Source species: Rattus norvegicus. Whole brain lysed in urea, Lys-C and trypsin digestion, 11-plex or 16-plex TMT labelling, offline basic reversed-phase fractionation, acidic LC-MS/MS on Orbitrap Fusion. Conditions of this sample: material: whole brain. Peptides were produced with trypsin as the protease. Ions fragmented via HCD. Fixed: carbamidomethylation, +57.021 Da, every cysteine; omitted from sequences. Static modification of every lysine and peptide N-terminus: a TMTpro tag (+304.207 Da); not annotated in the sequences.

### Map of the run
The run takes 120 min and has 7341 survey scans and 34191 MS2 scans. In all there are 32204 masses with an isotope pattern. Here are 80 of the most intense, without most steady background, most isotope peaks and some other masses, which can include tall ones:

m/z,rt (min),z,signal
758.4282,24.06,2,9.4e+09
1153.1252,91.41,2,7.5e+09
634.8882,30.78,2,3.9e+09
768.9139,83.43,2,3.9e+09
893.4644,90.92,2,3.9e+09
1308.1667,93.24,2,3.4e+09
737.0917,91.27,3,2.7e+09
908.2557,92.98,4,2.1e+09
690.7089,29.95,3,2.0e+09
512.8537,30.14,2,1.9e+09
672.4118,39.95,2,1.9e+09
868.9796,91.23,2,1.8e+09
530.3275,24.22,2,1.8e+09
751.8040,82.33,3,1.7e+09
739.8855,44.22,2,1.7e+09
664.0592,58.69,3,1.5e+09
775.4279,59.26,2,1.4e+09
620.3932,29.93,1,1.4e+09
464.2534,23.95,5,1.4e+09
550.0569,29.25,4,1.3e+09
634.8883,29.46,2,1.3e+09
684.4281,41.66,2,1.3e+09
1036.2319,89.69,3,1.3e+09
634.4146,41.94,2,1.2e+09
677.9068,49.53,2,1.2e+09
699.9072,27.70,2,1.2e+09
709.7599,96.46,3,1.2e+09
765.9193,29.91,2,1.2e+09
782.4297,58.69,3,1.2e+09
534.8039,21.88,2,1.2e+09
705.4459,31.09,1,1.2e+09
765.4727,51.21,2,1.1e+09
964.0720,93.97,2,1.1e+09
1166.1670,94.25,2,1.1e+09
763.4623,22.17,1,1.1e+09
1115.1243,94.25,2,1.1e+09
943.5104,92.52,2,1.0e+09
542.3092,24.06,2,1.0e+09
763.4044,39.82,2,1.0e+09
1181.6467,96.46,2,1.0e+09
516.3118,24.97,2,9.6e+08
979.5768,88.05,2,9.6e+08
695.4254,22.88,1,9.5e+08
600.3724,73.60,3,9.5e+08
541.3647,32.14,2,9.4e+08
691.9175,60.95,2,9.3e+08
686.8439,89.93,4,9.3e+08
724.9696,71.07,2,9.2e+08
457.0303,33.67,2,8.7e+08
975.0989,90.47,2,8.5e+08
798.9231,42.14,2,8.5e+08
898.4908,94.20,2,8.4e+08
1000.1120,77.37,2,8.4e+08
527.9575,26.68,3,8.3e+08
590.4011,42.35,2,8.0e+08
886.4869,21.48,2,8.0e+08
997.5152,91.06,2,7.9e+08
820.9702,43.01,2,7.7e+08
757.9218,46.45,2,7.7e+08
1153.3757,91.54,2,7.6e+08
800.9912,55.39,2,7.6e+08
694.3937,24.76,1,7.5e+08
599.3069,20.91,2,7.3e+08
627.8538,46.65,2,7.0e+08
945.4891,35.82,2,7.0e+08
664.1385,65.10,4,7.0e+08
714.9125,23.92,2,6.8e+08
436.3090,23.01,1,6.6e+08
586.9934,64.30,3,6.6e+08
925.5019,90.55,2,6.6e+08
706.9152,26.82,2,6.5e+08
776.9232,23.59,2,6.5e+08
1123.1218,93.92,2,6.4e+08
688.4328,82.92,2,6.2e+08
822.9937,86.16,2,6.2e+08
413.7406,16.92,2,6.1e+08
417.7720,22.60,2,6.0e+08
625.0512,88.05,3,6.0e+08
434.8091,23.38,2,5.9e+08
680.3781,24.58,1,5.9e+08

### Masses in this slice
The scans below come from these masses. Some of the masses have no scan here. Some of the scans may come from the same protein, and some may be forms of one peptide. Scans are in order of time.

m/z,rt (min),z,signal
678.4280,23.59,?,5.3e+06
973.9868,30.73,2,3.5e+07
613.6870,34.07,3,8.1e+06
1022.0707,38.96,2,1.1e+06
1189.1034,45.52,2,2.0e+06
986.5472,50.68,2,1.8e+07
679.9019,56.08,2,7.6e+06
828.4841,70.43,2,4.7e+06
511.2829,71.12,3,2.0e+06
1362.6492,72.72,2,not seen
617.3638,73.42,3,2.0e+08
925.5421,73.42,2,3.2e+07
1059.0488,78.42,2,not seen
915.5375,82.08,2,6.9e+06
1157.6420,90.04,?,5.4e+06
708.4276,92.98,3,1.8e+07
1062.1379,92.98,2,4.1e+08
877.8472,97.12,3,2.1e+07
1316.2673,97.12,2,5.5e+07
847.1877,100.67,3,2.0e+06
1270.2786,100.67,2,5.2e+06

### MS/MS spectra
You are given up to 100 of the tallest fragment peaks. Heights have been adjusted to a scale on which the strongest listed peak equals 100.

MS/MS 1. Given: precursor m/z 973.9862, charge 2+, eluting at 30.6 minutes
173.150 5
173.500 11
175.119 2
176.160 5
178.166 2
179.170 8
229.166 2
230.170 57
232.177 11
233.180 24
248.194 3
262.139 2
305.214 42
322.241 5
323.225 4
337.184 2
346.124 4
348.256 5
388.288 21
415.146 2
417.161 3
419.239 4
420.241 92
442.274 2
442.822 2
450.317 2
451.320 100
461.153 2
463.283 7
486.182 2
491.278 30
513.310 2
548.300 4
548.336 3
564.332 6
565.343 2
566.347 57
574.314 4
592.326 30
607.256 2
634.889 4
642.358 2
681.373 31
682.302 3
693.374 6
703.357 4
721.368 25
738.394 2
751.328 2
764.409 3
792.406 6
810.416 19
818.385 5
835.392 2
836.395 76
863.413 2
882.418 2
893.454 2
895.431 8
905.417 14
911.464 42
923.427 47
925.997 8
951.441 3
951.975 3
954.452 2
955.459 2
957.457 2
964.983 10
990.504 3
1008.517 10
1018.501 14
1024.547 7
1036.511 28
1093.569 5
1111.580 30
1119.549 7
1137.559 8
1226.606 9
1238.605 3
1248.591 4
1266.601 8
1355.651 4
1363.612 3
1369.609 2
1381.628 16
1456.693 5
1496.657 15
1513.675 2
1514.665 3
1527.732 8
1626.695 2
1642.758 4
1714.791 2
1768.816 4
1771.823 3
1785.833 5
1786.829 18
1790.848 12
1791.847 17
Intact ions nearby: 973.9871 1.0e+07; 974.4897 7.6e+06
Peak annotations:
- y1 +K, 451.32
- y2 +D, 566.35
- y3 +D, 681.37
- y4 +E, 810.42
- y5 +T, 911.46
- y6 +I, 1024.55
- y7 +S, 1111.58
- y8 +D, 1226.61
- y9 +E, 1355.65
- y10 +T, 1456.69
- y11 +A, 1527.73
- b1 +D, 420.24
- b2 +A, 491.28
- b3 +T, 592.33
- b4 +E, 721.37
- b5 +D, 836.40
- b6 +S, 923.43
- b7 +I, 1036.51
- b8 +T, 1137.56
- b9 +E, 1266.60
- b10 +D, 1381.63
- b11 +D, 1496.66
- y2-H2O, 548.34
- y4-H2O, 792.41
- y5-H2O, 893.45
- y7-H2O, 1093.57
- b3-H2O, 574.31
- b4-H2O, 703.36
- b5-H2O, 818.39
- b6-H2O, 905.42
- b7-H2O, 1018.50
- b8-H2O, 1119.55
- b9-H2O, 1248.59
- b10-H2O, 1363.61
- a2, 463.28
- a3, 564.33
- a4, 693.37
- a6, 895.43
- a7, 1008.52
- a9, 1238.61
- prec-H2O^2, 964.98
- TED internal, 346.12
- ATED internal, 417.16
- TEDD internal, 461.15
- tag ion, 305.21
First choice: DATEDSITEDDK
Conf.: 99%
Source protein: Overexpressed in colon carcinoma 1 protein homolog (P0CD96)

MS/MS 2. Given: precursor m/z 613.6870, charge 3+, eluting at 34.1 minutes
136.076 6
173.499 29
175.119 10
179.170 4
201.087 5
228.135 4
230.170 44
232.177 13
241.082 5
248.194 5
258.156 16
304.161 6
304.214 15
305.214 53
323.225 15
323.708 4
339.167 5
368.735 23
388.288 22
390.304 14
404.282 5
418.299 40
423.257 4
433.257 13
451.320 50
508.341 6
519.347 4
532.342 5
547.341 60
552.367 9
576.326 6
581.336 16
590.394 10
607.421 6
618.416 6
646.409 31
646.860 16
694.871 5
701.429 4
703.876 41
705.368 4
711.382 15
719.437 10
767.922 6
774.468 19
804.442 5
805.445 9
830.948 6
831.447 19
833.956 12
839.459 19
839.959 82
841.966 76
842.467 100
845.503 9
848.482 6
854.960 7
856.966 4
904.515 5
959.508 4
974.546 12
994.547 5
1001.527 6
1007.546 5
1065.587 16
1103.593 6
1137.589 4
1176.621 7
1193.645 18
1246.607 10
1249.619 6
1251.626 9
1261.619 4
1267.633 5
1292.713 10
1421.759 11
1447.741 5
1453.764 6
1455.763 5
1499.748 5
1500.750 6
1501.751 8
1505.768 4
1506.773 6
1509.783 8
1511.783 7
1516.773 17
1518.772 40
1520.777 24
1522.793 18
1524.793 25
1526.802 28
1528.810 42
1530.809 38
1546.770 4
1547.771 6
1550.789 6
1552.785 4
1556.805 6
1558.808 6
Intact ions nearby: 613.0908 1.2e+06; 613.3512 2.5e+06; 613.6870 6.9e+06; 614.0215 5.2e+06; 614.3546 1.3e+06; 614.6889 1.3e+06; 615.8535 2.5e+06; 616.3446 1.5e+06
Peak annotations:
- y1 +K, 451.32
- y2 +R, 607.42
- y2^2, 304.21
- y3^2 +E, 368.74
- y4^2 +E, 433.26
- y5 +E, 994.55
- y6 +A, 1065.59
- y7 +Q, 1193.65
- y8 +V, 1292.71
- y8^2, 646.86
- y9 +E, 1421.76
- y9^2, 711.38
- b1 +L, 418.30
- b2 +E, 547.34
- b3 +V, 646.41
- b4 +Q, 774.47
- b5 +A, 845.50
- b6 +E, 974.55
- b7 +E, 1103.59
- b9^2 +ER, 694.87
- y2-NH3, 590.39
- y3-NH3, 719.44
- y4-NH3, 848.48
- y7-NH3, 1176.62
- a1, 390.30
- a2, 519.35
- a3, 618.42
- tag ion, 305.21
First choice: LEVQAEEERK
Conf.: 99%
Source protein: Pinin (Pnn, D3ZAY8)

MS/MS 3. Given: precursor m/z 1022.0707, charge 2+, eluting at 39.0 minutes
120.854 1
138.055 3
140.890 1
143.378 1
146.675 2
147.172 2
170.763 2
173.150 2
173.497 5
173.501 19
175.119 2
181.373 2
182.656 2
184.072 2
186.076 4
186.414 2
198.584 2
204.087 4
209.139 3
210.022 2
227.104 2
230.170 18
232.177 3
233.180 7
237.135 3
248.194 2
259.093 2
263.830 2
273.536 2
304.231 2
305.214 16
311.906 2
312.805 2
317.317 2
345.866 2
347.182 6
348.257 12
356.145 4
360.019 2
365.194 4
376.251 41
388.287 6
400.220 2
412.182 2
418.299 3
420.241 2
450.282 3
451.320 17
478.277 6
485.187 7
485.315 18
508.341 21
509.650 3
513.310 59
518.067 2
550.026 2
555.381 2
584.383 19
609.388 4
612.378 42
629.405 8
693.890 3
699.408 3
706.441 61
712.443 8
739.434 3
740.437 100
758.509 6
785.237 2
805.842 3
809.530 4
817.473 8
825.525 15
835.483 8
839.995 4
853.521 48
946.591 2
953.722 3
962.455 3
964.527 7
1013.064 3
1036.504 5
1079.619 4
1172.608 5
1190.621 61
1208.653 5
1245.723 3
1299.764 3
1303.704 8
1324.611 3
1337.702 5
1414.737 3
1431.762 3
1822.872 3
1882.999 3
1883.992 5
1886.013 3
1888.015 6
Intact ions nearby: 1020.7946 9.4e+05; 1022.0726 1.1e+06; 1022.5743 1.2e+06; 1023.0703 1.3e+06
Peak annotations:
- y1 +K, 451.32
- y2 +G, 508.34
- y3 +T, 609.39
- y4 +P, 706.44
- y5 +E, 835.48
- y6 +E, 964.53
- y8 +PE, 1190.62
- y9 +I, 1303.70
- y10 +Q, 1431.76
- b1 +A, 376.25
- b2 +H, 513.31
- b3 +V, 612.38
- b4 +Q, 740.44
- b5 +I, 853.52
- b7 +PE, 1079.62
- b8 +E, 1208.65
- b9 +E, 1337.70
- y5-H2O, 817.47
- y8-H2O, 1172.61
- y10-NH3, 1414.74
- a1, 348.26
- a2, 485.32
- a3, 584.38
- a4, 712.44
- a5, 825.53
- prec-H2O^2, 1013.06
- HV-CO internal, 209.14
- PE internal, 227.10
- HV internal, 237.14
- EE internal, 259.09
- PEE internal, 356.15
- HVQ internal, 365.19
- HVQI internal, 478.28
- PEEE internal, 485.19
- tag ion, 305.21
First choice: AHVQIPEEEPTGK
Conf.: 99%
Source protein: Protein piccolo (Pclo, Q9JKS6)

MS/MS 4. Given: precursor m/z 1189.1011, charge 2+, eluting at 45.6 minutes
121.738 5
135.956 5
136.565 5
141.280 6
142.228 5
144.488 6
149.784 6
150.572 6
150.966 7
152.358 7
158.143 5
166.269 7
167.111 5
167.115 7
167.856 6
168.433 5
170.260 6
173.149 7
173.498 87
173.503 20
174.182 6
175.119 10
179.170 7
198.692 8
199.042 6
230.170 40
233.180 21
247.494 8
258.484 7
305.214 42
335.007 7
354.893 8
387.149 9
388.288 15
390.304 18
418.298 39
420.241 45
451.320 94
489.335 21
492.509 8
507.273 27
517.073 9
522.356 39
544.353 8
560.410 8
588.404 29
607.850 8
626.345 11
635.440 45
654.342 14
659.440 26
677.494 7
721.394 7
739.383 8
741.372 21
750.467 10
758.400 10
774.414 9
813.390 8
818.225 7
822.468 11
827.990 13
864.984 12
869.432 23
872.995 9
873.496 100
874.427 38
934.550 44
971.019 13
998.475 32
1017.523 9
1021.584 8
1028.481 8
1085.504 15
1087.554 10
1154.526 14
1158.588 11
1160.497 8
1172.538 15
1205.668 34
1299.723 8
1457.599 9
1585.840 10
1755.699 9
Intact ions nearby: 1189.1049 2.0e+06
Peak annotations:
- y1 +K, 451.32
- y2 +A, 522.36
- y3 +L, 635.44
- y4 +D, 750.47
- y6 +PS, 934.55
- y7 +S, 1021.58
- y9 +PS, 1205.67
- b1 +D, 420.24
- b2 +S, 507.27
- b3 +F, 654.34
- b4 +S, 741.37
- b5 +Q, 869.43
- b6 +E, 998.48
- b7 +S, 1085.50
- b8 +S, 1172.54
- b8-H2O, 1154.53
- a3, 626.35
- SPSD internal, 387.15
- tag ion, 305.21
First choice: DSFSQESSPSSPSDLAK
Conf.: 99%
Source protein: Protein piccolo (Pclo, Q9JKS6)

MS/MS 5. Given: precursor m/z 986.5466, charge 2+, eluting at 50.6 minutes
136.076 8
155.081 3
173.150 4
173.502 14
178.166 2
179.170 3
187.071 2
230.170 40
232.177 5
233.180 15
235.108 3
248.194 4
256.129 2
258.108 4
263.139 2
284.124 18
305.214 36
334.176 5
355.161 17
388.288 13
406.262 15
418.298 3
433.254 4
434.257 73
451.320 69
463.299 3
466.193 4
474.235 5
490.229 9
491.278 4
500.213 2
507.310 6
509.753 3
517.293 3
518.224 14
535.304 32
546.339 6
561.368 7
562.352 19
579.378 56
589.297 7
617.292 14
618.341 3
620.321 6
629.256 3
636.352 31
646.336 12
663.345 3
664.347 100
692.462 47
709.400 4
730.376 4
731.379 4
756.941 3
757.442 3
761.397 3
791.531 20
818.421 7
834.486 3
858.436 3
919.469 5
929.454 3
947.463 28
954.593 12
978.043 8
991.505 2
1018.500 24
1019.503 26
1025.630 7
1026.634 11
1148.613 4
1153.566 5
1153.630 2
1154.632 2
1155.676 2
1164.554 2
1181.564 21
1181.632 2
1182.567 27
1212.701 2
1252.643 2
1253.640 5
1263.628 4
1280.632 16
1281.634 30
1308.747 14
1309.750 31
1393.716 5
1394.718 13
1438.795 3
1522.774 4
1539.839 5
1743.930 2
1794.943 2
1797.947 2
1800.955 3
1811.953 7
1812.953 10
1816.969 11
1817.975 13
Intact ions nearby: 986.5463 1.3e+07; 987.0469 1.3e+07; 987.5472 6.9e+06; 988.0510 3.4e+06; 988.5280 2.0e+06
Peak annotations:
- y1 +K, 451.32
- y2 +Q, 579.38
- y3 +I, 692.46
- y4 +V, 791.53
- y5 +Y, 954.59
- y6 +A, 1025.63
- y9 +PGE, 1308.75
- b1 +E, 434.26
- b2 +T, 535.30
- b3 +E, 664.35
- b4 +P, 761.40
- b5 +G, 818.42
- b6 +E, 947.46
- b7 +A, 1018.50
- b8 +Y, 1181.56
- b9 +V, 1280.63
- b10 +I, 1393.72
- y2-H2O, 561.37
- y2-NH3, 562.35
- b2-H2O, 517.29
- b3-H2O, 646.34
- b6-H2O, 929.45
- a1, 406.26
- a2, 507.31
- a3, 636.35
- a6, 919.47
- a8, 1153.57
- a9, 1252.64
- prec-NH3^2, 978.04
- PG internal, 155.08
- GE internal, 187.07
- AY internal, 235.11
- GEA internal, 258.11
- YV internal, 263.14
- EPG internal, 284.12
- AYV internal, 334.18
- PGEA internal, 355.16
- PGEAY internal, 518.22
- PGEAYV internal, 617.29
- imm Y, 136.08
- tag ion, 305.21
- b7+i, 1019.50
- b8+i, 1182.57
First choice: ETEPGEAYVIQK
Conf.: 99%
Source protein: Microtubule-associated protein 1B (Map1b, P15205)

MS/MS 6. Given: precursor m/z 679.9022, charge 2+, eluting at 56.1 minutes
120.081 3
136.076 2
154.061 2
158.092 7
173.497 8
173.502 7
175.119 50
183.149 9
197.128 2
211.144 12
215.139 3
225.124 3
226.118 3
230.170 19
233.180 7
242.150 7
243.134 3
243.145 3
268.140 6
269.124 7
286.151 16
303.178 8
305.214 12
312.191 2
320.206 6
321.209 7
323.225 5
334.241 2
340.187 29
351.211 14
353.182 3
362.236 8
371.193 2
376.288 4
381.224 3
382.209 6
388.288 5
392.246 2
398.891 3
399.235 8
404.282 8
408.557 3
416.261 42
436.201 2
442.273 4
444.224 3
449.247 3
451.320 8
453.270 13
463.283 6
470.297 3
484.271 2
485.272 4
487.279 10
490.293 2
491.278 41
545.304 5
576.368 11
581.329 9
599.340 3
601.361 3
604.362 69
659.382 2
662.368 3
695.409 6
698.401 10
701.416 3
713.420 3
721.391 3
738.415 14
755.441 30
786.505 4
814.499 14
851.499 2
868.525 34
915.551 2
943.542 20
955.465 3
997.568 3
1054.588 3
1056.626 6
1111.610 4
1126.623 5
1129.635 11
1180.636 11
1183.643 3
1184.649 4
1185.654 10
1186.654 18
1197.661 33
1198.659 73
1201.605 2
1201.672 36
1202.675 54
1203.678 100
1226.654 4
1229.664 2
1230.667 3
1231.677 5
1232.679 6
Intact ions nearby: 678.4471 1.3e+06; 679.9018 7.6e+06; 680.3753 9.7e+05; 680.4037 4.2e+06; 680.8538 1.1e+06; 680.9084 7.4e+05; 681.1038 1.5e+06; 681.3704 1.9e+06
Peak annotations:
- y1 +R, 175.12
- y2 +Q, 303.18
- y3 +L, 416.26
- y4 +E, 545.30
- y6 +PL, 755.44
- y7 +I, 868.53
- y8 +E, 997.57
- b1 +G, 362.24
- b2 +E, 491.28
- b3 +I, 604.36
- b4 +P, 701.42
- b5 +L, 814.50
- b6 +E, 943.54
- b7 +L, 1056.63
- y1-NH3, 158.09
- y2-NH3, 286.15
- y3-NH3, 399.24
- y6-NH3, 738.42
- y7-NH3, 851.50
- a1, 334.24
- a2, 463.28
- a3, 576.37
- a5, 786.51
- a6, 915.55
- EIP internal, 340.19
- ELQ-H2O internal, 353.18
- ELQ internal, 371.19
- EIPL internal, 453.27
- PLELQ internal, 581.33
- tag ion, 305.21
First choice: GEIPLELQR
Conf.: 99%
Source protein: UBX domain-containing protein 2B (Ubxn2b, P0C627)

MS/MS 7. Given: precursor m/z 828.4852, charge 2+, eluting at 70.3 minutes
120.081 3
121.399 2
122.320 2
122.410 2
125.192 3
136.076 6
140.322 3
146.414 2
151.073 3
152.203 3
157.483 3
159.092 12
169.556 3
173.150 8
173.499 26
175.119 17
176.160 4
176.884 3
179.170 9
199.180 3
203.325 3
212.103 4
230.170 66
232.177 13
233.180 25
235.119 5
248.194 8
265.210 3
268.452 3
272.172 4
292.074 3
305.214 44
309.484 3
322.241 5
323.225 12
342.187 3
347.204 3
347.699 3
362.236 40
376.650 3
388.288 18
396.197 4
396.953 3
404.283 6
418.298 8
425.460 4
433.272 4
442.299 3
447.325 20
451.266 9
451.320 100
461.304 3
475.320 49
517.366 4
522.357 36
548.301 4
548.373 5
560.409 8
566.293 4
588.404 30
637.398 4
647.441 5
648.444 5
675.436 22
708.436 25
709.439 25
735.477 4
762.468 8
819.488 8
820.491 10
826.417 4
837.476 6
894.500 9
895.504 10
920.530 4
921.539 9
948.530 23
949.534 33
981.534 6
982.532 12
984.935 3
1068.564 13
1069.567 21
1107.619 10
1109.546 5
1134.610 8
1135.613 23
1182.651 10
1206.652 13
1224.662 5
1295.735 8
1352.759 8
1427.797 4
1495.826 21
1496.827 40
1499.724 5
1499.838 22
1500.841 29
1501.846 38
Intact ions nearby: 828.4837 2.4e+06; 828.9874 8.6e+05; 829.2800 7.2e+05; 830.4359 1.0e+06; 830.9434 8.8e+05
Peak annotations:
- y1 +K, 451.32
- y2 +A, 522.36
- y3 +W, 708.44
- y4 +E, 837.48
- y5 +G, 894.50
- y6 +S, 981.53
- y7 +S, 1068.56
- b1 +G, 362.24
- b2 +L, 475.32
- b3 +L, 588.40
- b4 +S, 675.44
- b5 +S, 762.47
- b6 +G, 819.49
- b7 +E, 948.53
- b8 +W, 1134.61
- a2, 447.33
- a3, 560.41
- a4, 647.44
- imm W, 159.09
- tag ion, 305.21
- y5+i, 895.50
First choice: GLLSSGEWAK
Conf.: 99%
Source protein: Malonyl-CoA decarboxylase, mitochondrial (Mlycd, Q920F5)

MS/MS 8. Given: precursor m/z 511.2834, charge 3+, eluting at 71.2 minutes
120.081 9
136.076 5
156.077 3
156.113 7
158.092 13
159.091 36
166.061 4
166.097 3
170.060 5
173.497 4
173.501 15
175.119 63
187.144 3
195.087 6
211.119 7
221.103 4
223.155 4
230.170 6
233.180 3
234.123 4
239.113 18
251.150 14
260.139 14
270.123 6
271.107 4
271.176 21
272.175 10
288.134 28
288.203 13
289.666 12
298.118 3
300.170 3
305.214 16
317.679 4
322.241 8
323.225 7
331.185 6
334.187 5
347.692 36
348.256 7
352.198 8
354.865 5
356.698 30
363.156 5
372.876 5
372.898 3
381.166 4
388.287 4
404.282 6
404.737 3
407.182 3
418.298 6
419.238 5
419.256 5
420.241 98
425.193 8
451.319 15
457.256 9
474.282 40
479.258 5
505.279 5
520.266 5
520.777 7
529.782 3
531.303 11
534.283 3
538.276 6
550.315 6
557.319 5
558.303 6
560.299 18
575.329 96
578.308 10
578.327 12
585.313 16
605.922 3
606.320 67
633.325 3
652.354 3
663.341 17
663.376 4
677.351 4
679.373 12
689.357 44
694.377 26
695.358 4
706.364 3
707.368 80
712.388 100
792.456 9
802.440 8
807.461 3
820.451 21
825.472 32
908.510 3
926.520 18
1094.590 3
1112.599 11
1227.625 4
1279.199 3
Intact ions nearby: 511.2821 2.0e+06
Peak annotations:
- y1 +R, 175.12
- y2 +I, 288.20
- y3 +W, 474.28
- y4 +T, 575.33
- y5 +H, 712.39
- y5^2, 356.70
- y6 +I, 825.47
- y7 +T, 926.52
- y8 +W, 1112.60
- b1 +D, 420.24
- b2 +W, 606.32
- b3 +T, 707.37
- b4 +I, 820.45
- b5^2 +H, 479.26
- b6^2 +T, 529.78
- y1-NH3, 158.09
- y2-NH3, 271.18
- y3-NH3, 457.26
- y4-H2O, 557.32
- y4-NH3, 558.30
- y5-H2O, 694.38
- y5-NH3, 695.36
- y5-H2O^2, 347.69
- y6-H2O, 807.46
- y7-H2O, 908.51
- y8-H2O, 1094.59
- b3-H2O, 689.36
- b4-H2O, 802.44
- b6-H2O^2, 520.78
- a2, 578.33
- a4, 792.46
- prec-H2O^3, 505.28
- HT-CO internal, 211.12
- HT-H2O internal, 221.10
- IH-CO internal, 223.16
- HT internal, 239.11
- IH internal, 251.15
- WT-CO internal, 260.14
- WT-H2O internal, 270.12
- WI-CO internal, 272.18
- WT internal, 288.13
- WI internal, 300.17
- TIH-H2O internal, 334.19
- TIH internal, 352.20
- HTW-H2O internal, 407.18
- HTW internal, 425.19
- WTIH internal, 538.28
- imm W, 159.09
- tag ion, 305.21
First choice: DWTIHTWIR
Conf.: 99%
Source protein: Small ribosomal subunit protein mS27 (Mrps27, D4A3E8)

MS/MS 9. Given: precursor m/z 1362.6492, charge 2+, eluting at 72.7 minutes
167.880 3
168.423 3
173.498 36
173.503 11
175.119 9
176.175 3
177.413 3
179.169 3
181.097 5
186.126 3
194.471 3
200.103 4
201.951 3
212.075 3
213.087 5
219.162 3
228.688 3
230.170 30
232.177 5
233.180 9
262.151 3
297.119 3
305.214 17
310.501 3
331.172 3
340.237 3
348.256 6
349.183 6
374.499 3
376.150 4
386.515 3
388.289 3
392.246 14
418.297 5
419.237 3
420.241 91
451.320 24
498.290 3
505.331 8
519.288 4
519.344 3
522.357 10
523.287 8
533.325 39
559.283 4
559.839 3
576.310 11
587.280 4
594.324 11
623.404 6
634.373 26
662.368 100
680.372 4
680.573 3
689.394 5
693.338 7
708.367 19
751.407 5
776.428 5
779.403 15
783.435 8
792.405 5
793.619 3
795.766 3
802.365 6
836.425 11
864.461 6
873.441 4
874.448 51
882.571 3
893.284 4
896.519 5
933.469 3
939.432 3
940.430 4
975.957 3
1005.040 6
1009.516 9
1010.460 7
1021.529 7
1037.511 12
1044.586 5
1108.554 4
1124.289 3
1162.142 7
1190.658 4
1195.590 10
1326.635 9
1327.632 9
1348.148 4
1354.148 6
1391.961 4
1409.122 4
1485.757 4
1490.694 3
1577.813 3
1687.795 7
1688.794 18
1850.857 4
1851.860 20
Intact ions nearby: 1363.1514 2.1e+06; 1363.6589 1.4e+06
Peak annotations:
- y1 +R, 175.12
- y2 +S, 262.15
- y3 +S, 349.18
- y5 +GI, 519.29
- y6 +G, 576.31
- y7 +I, 689.39
- y8 +S, 776.43
- y11 +GTS, 1021.53
- y12 +S, 1108.55
- y13 +S, 1195.59
- y14 +M, 1326.64
- y17 +PTY, 1687.80
- y18 +Y, 1850.86
- b1 +D, 420.24
- b2 +L, 533.33
- b3 +E, 662.37
- b5 +PD, 874.45
- b6 +Y, 1037.51
- y3-H2O, 331.17
- y6-NH3, 559.28
- a1, 392.25
- a2, 505.33
- a3, 634.37
- a6, 1009.52
- prec-NH3^2, 1354.15
- PD internal, 213.09
- PDY internal, 376.15
- tag ion, 305.21
- y14+i, 1327.63
First choice: DLEPDYPTYMSSGTSSIGGISSR
Conf.: 99%
Source protein: Protein piccolo (Pclo, Q9JKS6)

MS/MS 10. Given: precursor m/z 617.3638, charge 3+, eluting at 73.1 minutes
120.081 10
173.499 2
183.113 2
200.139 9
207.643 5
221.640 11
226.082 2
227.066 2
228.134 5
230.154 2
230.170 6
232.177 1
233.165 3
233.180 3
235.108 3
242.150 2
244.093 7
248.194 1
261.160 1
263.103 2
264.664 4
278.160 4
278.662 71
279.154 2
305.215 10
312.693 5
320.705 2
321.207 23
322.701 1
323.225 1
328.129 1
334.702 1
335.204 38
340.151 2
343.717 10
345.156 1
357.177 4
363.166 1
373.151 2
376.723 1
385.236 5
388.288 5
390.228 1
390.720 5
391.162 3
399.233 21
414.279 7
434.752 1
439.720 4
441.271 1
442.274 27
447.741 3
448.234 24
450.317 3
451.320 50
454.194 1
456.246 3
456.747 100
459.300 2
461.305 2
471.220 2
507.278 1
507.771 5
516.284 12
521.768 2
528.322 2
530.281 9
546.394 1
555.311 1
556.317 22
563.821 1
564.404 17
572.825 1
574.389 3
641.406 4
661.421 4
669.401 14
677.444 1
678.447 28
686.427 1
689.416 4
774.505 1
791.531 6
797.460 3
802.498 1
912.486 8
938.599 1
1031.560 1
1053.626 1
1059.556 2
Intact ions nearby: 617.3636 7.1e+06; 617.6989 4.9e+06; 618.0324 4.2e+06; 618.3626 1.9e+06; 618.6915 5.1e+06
Peak annotations:
- y1 +K, 451.32
- y2 +I, 564.40
- y3 +N, 678.45
- y4 +I, 791.53
- y5 +F, 938.60
- y6 +D, 1053.63
- b1 +H, 442.27
- b1^2, 221.64
- b2 +N, 556.32
- b2^2, 278.66
- b3 +L, 669.40
- b3^2, 335.20
- b4 +Q, 797.46
- b4^2, 399.23
- b5 +D, 912.49
- b5^2, 456.75
- b6 +F, 1059.56
- b6^2, 530.28
- y2-H2O, 546.39
- y3-NH3, 661.42
- y4-NH3, 774.51
- b4-H2O^2, 390.23
- b4-NH3^2, 390.72
- b5-H2O^2, 447.74
- b5-NH3^2, 448.23
- b6-NH3^2, 521.77
- a1, 414.28
- a2, 528.32
- a3, 641.41
- a6, 1031.56
- NL-CO internal, 200.14
- NL internal, 228.13
- FI-CO internal, 233.17
- DF-CO internal, 235.11
- LQ internal, 242.15
- QD internal, 244.09
- FI internal, 261.16
- DF internal, 263.10
- LQD internal, 357.18
- QDF internal, 391.16
- NLQD internal, 471.22
- imm F, 120.08
- tag ion, 305.22
First choice: HNLQDFINIK
Conf.: 99%
Source protein: Microtubule-associated protein 1B (Map1b, P15205)

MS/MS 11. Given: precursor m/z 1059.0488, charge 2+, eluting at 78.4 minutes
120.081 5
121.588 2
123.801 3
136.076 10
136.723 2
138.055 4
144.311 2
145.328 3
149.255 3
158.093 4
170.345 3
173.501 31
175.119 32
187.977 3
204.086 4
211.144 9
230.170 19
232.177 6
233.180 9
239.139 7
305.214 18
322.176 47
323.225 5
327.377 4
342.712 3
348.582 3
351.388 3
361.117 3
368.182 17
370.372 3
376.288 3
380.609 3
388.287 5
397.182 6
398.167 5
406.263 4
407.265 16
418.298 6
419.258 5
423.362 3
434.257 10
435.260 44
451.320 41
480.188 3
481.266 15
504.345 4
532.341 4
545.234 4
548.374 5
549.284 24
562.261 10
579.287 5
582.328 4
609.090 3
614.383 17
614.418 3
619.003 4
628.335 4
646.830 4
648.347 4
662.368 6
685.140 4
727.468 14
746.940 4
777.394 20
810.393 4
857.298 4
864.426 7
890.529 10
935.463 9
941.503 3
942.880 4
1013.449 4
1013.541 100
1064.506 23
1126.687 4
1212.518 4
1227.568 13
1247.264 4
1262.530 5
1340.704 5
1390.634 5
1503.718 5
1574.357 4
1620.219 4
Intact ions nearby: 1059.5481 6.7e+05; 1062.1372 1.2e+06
Peak annotations:
- y1 +K, 451.32
- y2 +Y, 614.38
- y3 +L, 727.47
- y4 +Y, 890.53
- y8, 1340.70
- b1 +E, 434.26
- b2 +D, 549.28
- b3 +I, 662.37
- b4 +D, 777.39
- b5 +S, 864.43
- b6 +A, 935.46
- b7 +E, 1064.51
- b8 +Y, 1227.57
- b9 +Y, 1390.63
- b10 +L, 1503.72
- a1, 406.26
- imm Y, 136.08
- tag ion, 305.21
First choice: EDIDSAEYYLYK
Conf.: 99%
Source protein: Small ribosomal subunit protein mS27 (Mrps27, D4A3E8)

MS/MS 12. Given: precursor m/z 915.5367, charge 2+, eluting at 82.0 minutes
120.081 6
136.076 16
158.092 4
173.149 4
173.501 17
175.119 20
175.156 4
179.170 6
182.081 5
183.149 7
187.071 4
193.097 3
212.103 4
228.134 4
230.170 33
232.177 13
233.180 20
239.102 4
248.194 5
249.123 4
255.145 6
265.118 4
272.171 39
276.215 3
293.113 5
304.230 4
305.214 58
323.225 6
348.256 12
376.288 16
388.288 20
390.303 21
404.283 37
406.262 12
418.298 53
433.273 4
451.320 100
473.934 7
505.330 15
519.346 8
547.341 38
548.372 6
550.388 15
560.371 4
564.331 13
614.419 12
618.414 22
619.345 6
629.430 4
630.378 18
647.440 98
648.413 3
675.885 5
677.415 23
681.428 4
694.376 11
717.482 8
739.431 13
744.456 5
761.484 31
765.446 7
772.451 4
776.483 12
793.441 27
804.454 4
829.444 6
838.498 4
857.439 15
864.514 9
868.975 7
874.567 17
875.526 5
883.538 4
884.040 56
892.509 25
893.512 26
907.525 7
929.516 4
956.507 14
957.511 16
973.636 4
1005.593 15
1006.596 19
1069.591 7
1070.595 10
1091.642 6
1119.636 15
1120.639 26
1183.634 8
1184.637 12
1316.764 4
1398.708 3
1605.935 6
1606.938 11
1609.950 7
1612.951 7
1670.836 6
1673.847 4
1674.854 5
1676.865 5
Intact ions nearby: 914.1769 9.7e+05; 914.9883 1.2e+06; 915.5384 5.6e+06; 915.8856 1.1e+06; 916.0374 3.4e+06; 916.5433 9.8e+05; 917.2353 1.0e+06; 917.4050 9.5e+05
Peak annotations:
- y1 +K, 451.32
- y2 +V, 550.39
- y3 +P, 647.44
- y4 +N, 761.48
- y5 +L, 874.57
- y6 +V, 973.64
- b1 +L, 418.30
- b2 +E, 547.34
- b3 +M(ox), 694.38
- b4 +Y, 857.44
- b5 +V, 956.51
- b6 +L, 1069.59
- b7 +N, 1183.63
- y3-H2O, 629.43
- y4-NH3, 744.46
- b3-CH4SO, 630.38
- b4-CH4SO, 793.44
- b5-CH4SO, 892.51
- b6-CH4SO, 1005.59
- b7-CH4SO, 1119.64
- a1, 390.30
- a2, 519.35
- a4, 829.44
- prec-CH4SO^2, 883.54
- imm Y, 136.08
- tag ion, 305.21
- b5-CH4SO+i, 893.51
- b5+i, 957.51
- b6-CH4SO+i, 1006.60
First choice: LEM(ox)YVLNPVK
Conf.: 99%
Source protein: Microtubule-associated protein 1B (Map1b, P15205)

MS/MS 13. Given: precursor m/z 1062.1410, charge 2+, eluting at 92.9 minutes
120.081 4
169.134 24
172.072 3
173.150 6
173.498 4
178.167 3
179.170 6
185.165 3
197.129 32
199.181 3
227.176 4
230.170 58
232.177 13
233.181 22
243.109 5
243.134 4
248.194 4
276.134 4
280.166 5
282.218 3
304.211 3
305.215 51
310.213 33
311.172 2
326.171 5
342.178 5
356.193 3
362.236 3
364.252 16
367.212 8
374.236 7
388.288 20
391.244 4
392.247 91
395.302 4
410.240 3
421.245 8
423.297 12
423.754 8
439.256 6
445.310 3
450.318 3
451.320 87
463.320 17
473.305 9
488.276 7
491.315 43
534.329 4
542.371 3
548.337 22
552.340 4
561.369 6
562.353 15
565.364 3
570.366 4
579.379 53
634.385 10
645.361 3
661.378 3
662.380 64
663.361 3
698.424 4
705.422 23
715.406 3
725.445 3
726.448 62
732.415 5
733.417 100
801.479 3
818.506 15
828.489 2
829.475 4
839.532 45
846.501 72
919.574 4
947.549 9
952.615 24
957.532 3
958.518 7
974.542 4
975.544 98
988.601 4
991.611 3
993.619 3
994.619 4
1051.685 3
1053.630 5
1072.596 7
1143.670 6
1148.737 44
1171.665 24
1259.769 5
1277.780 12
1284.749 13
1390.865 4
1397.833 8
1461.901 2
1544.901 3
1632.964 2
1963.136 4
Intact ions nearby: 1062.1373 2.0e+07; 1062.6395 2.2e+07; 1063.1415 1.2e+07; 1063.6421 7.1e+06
Peak annotations:
- y1 +K, 451.32
- y2 +Q, 579.38
- y3 +F, 726.45
- y4 +L, 839.53
- y5 +I, 952.62
- y6 +V, 1051.69
- y7 +P, 1148.74
- y8 +E, 1277.78
- y9 +I, 1390.87
- y10 +A, 1461.90
- y12 +GN, 1632.96
- b1 +S, 392.25
- b2 +V, 491.32
- b3 +G, 548.34
- b4 +N, 662.38
- b5 +A, 733.42
- b6 +I, 846.50
- b7 +E, 975.54
- b8 +P, 1072.60
- b9 +V, 1171.67
- b10 +I, 1284.75
- b11 +L, 1397.83
- b12 +F, 1544.90
- y2-H2O, 561.37
- y2-NH3, 562.35
- y8-H2O, 1259.77
- b2-H2O, 473.31
- b5-H2O, 715.41
- b6-H2O, 828.49
- b6-NH3, 829.48
- b7-H2O, 957.53
- b7-NH3, 958.52
- a1, 364.25
- a2, 463.32
- a4, 634.39
- a5, 705.42
- a6, 818.51
- a7, 947.55
- a9, 1143.67
- prec-NH3^2, 1053.63
- PV-CO internal, 169.13
- GN internal, 172.07
- PV internal, 197.13
- IL-CO internal, 199.18
- IL internal, 227.18
- GNA internal, 243.11
- IE internal, 243.13
- FQ internal, 276.13
- PVI internal, 310.21
- EPV internal, 326.17
- VGNA internal, 342.18
- GNAI internal, 356.19
- PVIL internal, 423.30
- IEPV internal, 439.26
- PVILF internal, 570.37
- PVILFQ internal, 698.42
- imm F, 120.08
- tag ion, 305.22
First choice: SVGNAIEPVILFQK
Conf.: 99%
Source protein: Microtubule-associated protein 1B (Map1b, P15205)

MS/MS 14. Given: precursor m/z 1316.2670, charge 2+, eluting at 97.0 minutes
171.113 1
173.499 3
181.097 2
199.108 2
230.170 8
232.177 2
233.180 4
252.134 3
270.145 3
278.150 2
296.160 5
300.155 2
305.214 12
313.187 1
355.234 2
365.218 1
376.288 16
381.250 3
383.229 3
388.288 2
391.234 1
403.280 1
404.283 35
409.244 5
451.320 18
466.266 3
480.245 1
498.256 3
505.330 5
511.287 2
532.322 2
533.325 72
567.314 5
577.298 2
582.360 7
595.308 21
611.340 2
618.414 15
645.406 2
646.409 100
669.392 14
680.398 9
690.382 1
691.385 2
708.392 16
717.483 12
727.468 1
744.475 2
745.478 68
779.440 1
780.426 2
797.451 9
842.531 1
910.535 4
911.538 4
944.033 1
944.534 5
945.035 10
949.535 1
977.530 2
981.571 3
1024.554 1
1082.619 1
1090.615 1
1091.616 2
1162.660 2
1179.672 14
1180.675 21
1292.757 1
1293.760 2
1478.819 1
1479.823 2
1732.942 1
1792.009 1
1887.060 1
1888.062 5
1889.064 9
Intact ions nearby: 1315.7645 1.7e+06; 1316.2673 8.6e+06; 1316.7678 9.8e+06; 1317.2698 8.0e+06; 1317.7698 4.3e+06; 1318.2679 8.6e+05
Peak annotations:
- y1 +K, 451.32
- y2 +M, 582.36
- y3 +S, 669.39
- y4 +Q, 797.45
- y5 +I, 910.54
- y6 +A, 981.57
- y7 +T, 1082.62
- y8 +P, 1179.67
- y9 +I, 1292.76
- y11 +GE, 1478.82
- y15, 1887.06
- y15^2, 944.03
- b1 +V, 404.28
- b2 +E, 533.33
- b3 +L, 646.41
- b4 +V, 745.48
- b5 +P, 842.53
- y4-H2O, 779.44
- y4-NH3, 780.43
- b4-H2O, 727.47
- a1, 376.29
- a2, 505.33
- a3, 618.41
- a4, 717.48
- LG internal, 171.11
- PT-H2O internal, 181.10
- PT internal, 199.11
- PTA-H2O internal, 252.13
- PTA internal, 270.15
- PPT-H2O internal, 278.15
- PPT internal, 296.16
- LGE internal, 300.16
- AIQ internal, 313.19
- IPTA internal, 383.23
- PPTL internal, 409.24
- PPTLG internal, 466.27
- PTLGE internal, 498.26
- PTAIQ internal, 511.29
- PPTLGE internal, 595.31
- PTLGEI internal, 611.34
- tag ion, 305.21
- y5+i, 911.54
- y9+i, 1293.76
First choice: VELVPPTLGEIPTAIQSMK
Conf.: 99%
Source protein: ATP synthase F(0) complex subunit g, mitochondrial (Atp5mg, Q6PDU7)

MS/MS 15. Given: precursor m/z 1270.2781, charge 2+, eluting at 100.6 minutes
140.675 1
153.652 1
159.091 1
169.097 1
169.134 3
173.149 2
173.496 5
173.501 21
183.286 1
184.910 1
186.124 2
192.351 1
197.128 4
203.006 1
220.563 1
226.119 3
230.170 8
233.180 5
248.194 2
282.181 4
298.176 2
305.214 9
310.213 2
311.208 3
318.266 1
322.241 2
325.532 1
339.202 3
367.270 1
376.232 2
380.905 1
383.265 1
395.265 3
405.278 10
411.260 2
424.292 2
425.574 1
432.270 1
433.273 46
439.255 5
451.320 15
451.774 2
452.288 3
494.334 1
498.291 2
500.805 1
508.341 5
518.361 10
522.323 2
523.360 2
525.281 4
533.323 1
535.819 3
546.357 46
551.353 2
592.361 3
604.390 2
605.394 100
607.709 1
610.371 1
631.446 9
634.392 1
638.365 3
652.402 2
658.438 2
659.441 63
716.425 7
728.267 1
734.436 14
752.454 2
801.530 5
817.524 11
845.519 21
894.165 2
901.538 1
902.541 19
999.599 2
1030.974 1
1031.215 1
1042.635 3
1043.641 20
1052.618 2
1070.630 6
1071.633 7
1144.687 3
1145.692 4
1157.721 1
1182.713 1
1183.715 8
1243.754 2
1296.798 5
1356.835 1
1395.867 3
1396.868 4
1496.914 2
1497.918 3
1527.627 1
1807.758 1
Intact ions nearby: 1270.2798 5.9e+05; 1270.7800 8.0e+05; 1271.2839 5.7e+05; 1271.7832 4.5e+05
Peak annotations:
- y1 +K, 451.32
- y2 +G, 508.34
- y3 +P, 605.39
- y4 +E, 734.44
- y7 +PVL, 1043.64
- y8 +T, 1144.69
- y9 +V, 1243.75
- y10 +L, 1356.84
- b1 +Q, 433.27
- b2 +L, 546.36
- b3 +L, 659.44
- b4 +W, 845.52
- b5 +G, 902.54
- b6 +P, 999.60
- b7 +A, 1070.63
- b8 +L, 1183.72
- b9 +L, 1296.80
- b10 +V, 1395.87
- b11 +T, 1496.91
- y4-H2O, 716.43
- b7-H2O, 1052.62
- a1, 405.28
- a2, 518.36
- a3, 631.45
- a4, 817.52
- a7, 1042.64
- PA internal, 169.10
- PV-CO internal, 169.13
- PV internal, 197.13
- GPA internal, 226.12
- PAL internal, 282.18
- VTP internal, 298.18
- PVL internal, 310.21
- GPAL internal, 339.20
- PALL internal, 395.27
- LVTP internal, 411.26
- PVLE internal, 439.26
- PALLV internal, 494.33
- imm W, 159.09
- tag ion, 305.21
- b7+i, 1071.63
- y8+i, 1145.69
- b10+i, 1396.87
First choice: QLLWGPALLVTPVLEPGK
Conf.: 99%
Source protein: Lysosomal alpha-glucosidase (Gaa, A6HL76)

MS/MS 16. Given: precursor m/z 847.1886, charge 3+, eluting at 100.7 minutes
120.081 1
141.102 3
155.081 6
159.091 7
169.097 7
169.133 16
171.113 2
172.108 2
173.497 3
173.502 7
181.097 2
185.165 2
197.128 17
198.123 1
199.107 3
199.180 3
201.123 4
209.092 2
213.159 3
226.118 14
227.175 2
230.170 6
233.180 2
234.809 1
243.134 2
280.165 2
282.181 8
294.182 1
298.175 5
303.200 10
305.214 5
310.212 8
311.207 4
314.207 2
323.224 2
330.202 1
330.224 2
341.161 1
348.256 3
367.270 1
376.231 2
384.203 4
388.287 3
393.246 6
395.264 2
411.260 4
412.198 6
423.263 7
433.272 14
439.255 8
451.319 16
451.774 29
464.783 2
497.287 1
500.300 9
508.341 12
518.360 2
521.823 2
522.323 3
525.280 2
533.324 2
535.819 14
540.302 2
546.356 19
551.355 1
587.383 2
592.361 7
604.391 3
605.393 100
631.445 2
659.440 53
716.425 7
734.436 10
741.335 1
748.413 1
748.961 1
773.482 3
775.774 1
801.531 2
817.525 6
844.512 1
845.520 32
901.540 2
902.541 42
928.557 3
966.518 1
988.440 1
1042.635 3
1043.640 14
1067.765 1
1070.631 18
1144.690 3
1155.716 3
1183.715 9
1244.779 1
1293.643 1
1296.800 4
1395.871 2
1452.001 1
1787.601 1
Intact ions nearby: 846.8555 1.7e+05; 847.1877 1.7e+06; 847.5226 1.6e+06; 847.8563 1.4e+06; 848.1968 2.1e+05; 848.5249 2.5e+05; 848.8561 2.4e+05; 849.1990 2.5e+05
The same neutral mass as scan 15, at another charge and at about the same time. The peaks in common include scan 15's b9, b10, y1, y2, y3, y4, y7 and y8.
Peak annotations:
- y1 +K, 451.32
- y2 +G, 508.34
- y3 +P, 605.39
- y3^2, 303.20
- y4 +E, 734.44
- y7 +PVL, 1043.64
- y7^2, 522.32
- y8 +T, 1144.69
- b1 +Q, 433.27
- b2 +L, 546.36
- b3 +L, 659.44
- b4 +W, 845.52
- b5 +G, 902.54
- b7 +PA, 1070.63
- b8 +L, 1183.72
- b9 +L, 1296.80
- b10 +V, 1395.87
- y3-H2O, 587.38
- y4-H2O, 716.43
- a2, 518.36
- a3, 631.45
- a4, 817.53
- a7, 1042.64
- a8, 1155.72
- PA-CO internal, 141.10
- GP internal, 155.08
- PA internal, 169.10
- PV-CO internal, 169.13
- TP-CO internal, 171.11
- TP-H2O internal, 181.10
- LV-CO internal, 185.17
- PV internal, 197.13
- TP internal, 199.11
- LL-CO internal, 199.18
- VT internal, 201.12
- LV internal, 213.16
- GPA internal, 226.12
- LL internal, 227.18
- LE internal, 243.13
- VTP-H2O internal, 280.17
- PAL internal, 282.18
- VTP internal, 298.18
- PVL internal, 310.21
- LVT internal, 314.21
- WGP internal, 341.16
- PALL internal, 395.26
- LVTP internal, 411.26
- WGPA internal, 412.20
- PVLE internal, 439.26
- imm W, 159.09
- tag ion, 305.21
First choice: QLLWGPALLVTPVLEPGK
Conf.: 99%
Source protein: Lysosomal alpha-glucosidase (Gaa, A6HL76)

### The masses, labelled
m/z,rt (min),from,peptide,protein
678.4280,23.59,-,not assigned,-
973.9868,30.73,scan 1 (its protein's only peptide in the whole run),DATEDSITEDDK,Overexpressed in colon carcinoma 1 protein homolog (P0CD96) (rests on one peptide)
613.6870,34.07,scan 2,LEVQAEEERK,Pnn
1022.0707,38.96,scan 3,AHVQIPEEEPTGK,Pclo
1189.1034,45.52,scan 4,DSFSQESSPSSPSDLAK,Pclo
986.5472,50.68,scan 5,ETEPGEAYVIQK,Map1b
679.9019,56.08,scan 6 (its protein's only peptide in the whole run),GEIPLELQR,Ubxn2b (rests on one peptide)
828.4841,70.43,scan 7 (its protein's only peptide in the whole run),GLLSSGEWAK,Mlycd (rests on one peptide)
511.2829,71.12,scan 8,DWTIHTWIR,Mrps27
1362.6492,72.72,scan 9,DLEPDYPTYMSSGTSSIGGISSR,Pclo
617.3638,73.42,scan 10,HNLQDFINIK,Map1b
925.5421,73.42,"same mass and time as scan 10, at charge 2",HNLQDFINIK,Map1b
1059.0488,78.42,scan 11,EDIDSAEYYLYK,Mrps27
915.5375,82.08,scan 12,LEM(ox)YVLNPVK,Map1b
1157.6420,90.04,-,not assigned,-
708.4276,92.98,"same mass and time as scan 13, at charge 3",SVGNAIEPVILFQK,Map1b
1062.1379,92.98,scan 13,SVGNAIEPVILFQK,Map1b
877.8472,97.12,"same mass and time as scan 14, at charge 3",VELVPPTLGEIPTAIQSMK,Atp5mg
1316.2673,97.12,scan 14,VELVPPTLGEIPTAIQSMK,Atp5mg
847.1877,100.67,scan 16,QLLWGPALLVTPVLEPGK,Gaa
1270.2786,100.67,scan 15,QLLWGPALLVTPVLEPGK,Gaa

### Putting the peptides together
- Scans 3, 4 and 9: 3 peptides of Protein piccolo (Pclo, Q9JKS6). These scans cover residues 1217-1229, 1343-1359 and 4157-4179 of its 5085 residues.
- Scans 5, 10, 12 and 13: 4 peptides of Microtubule-associated protein 1B (Map1b, P15205). These scans cover residues 204-213, 401-414, 420-429 and 862-873 of its 2461 residues.
- Scans 8 and 11: 2 peptides of Small ribosomal subunit protein mS27 (Mrps27, D4A3E8). These scans cover residues 83-94 and 106-114 of its 415 residues.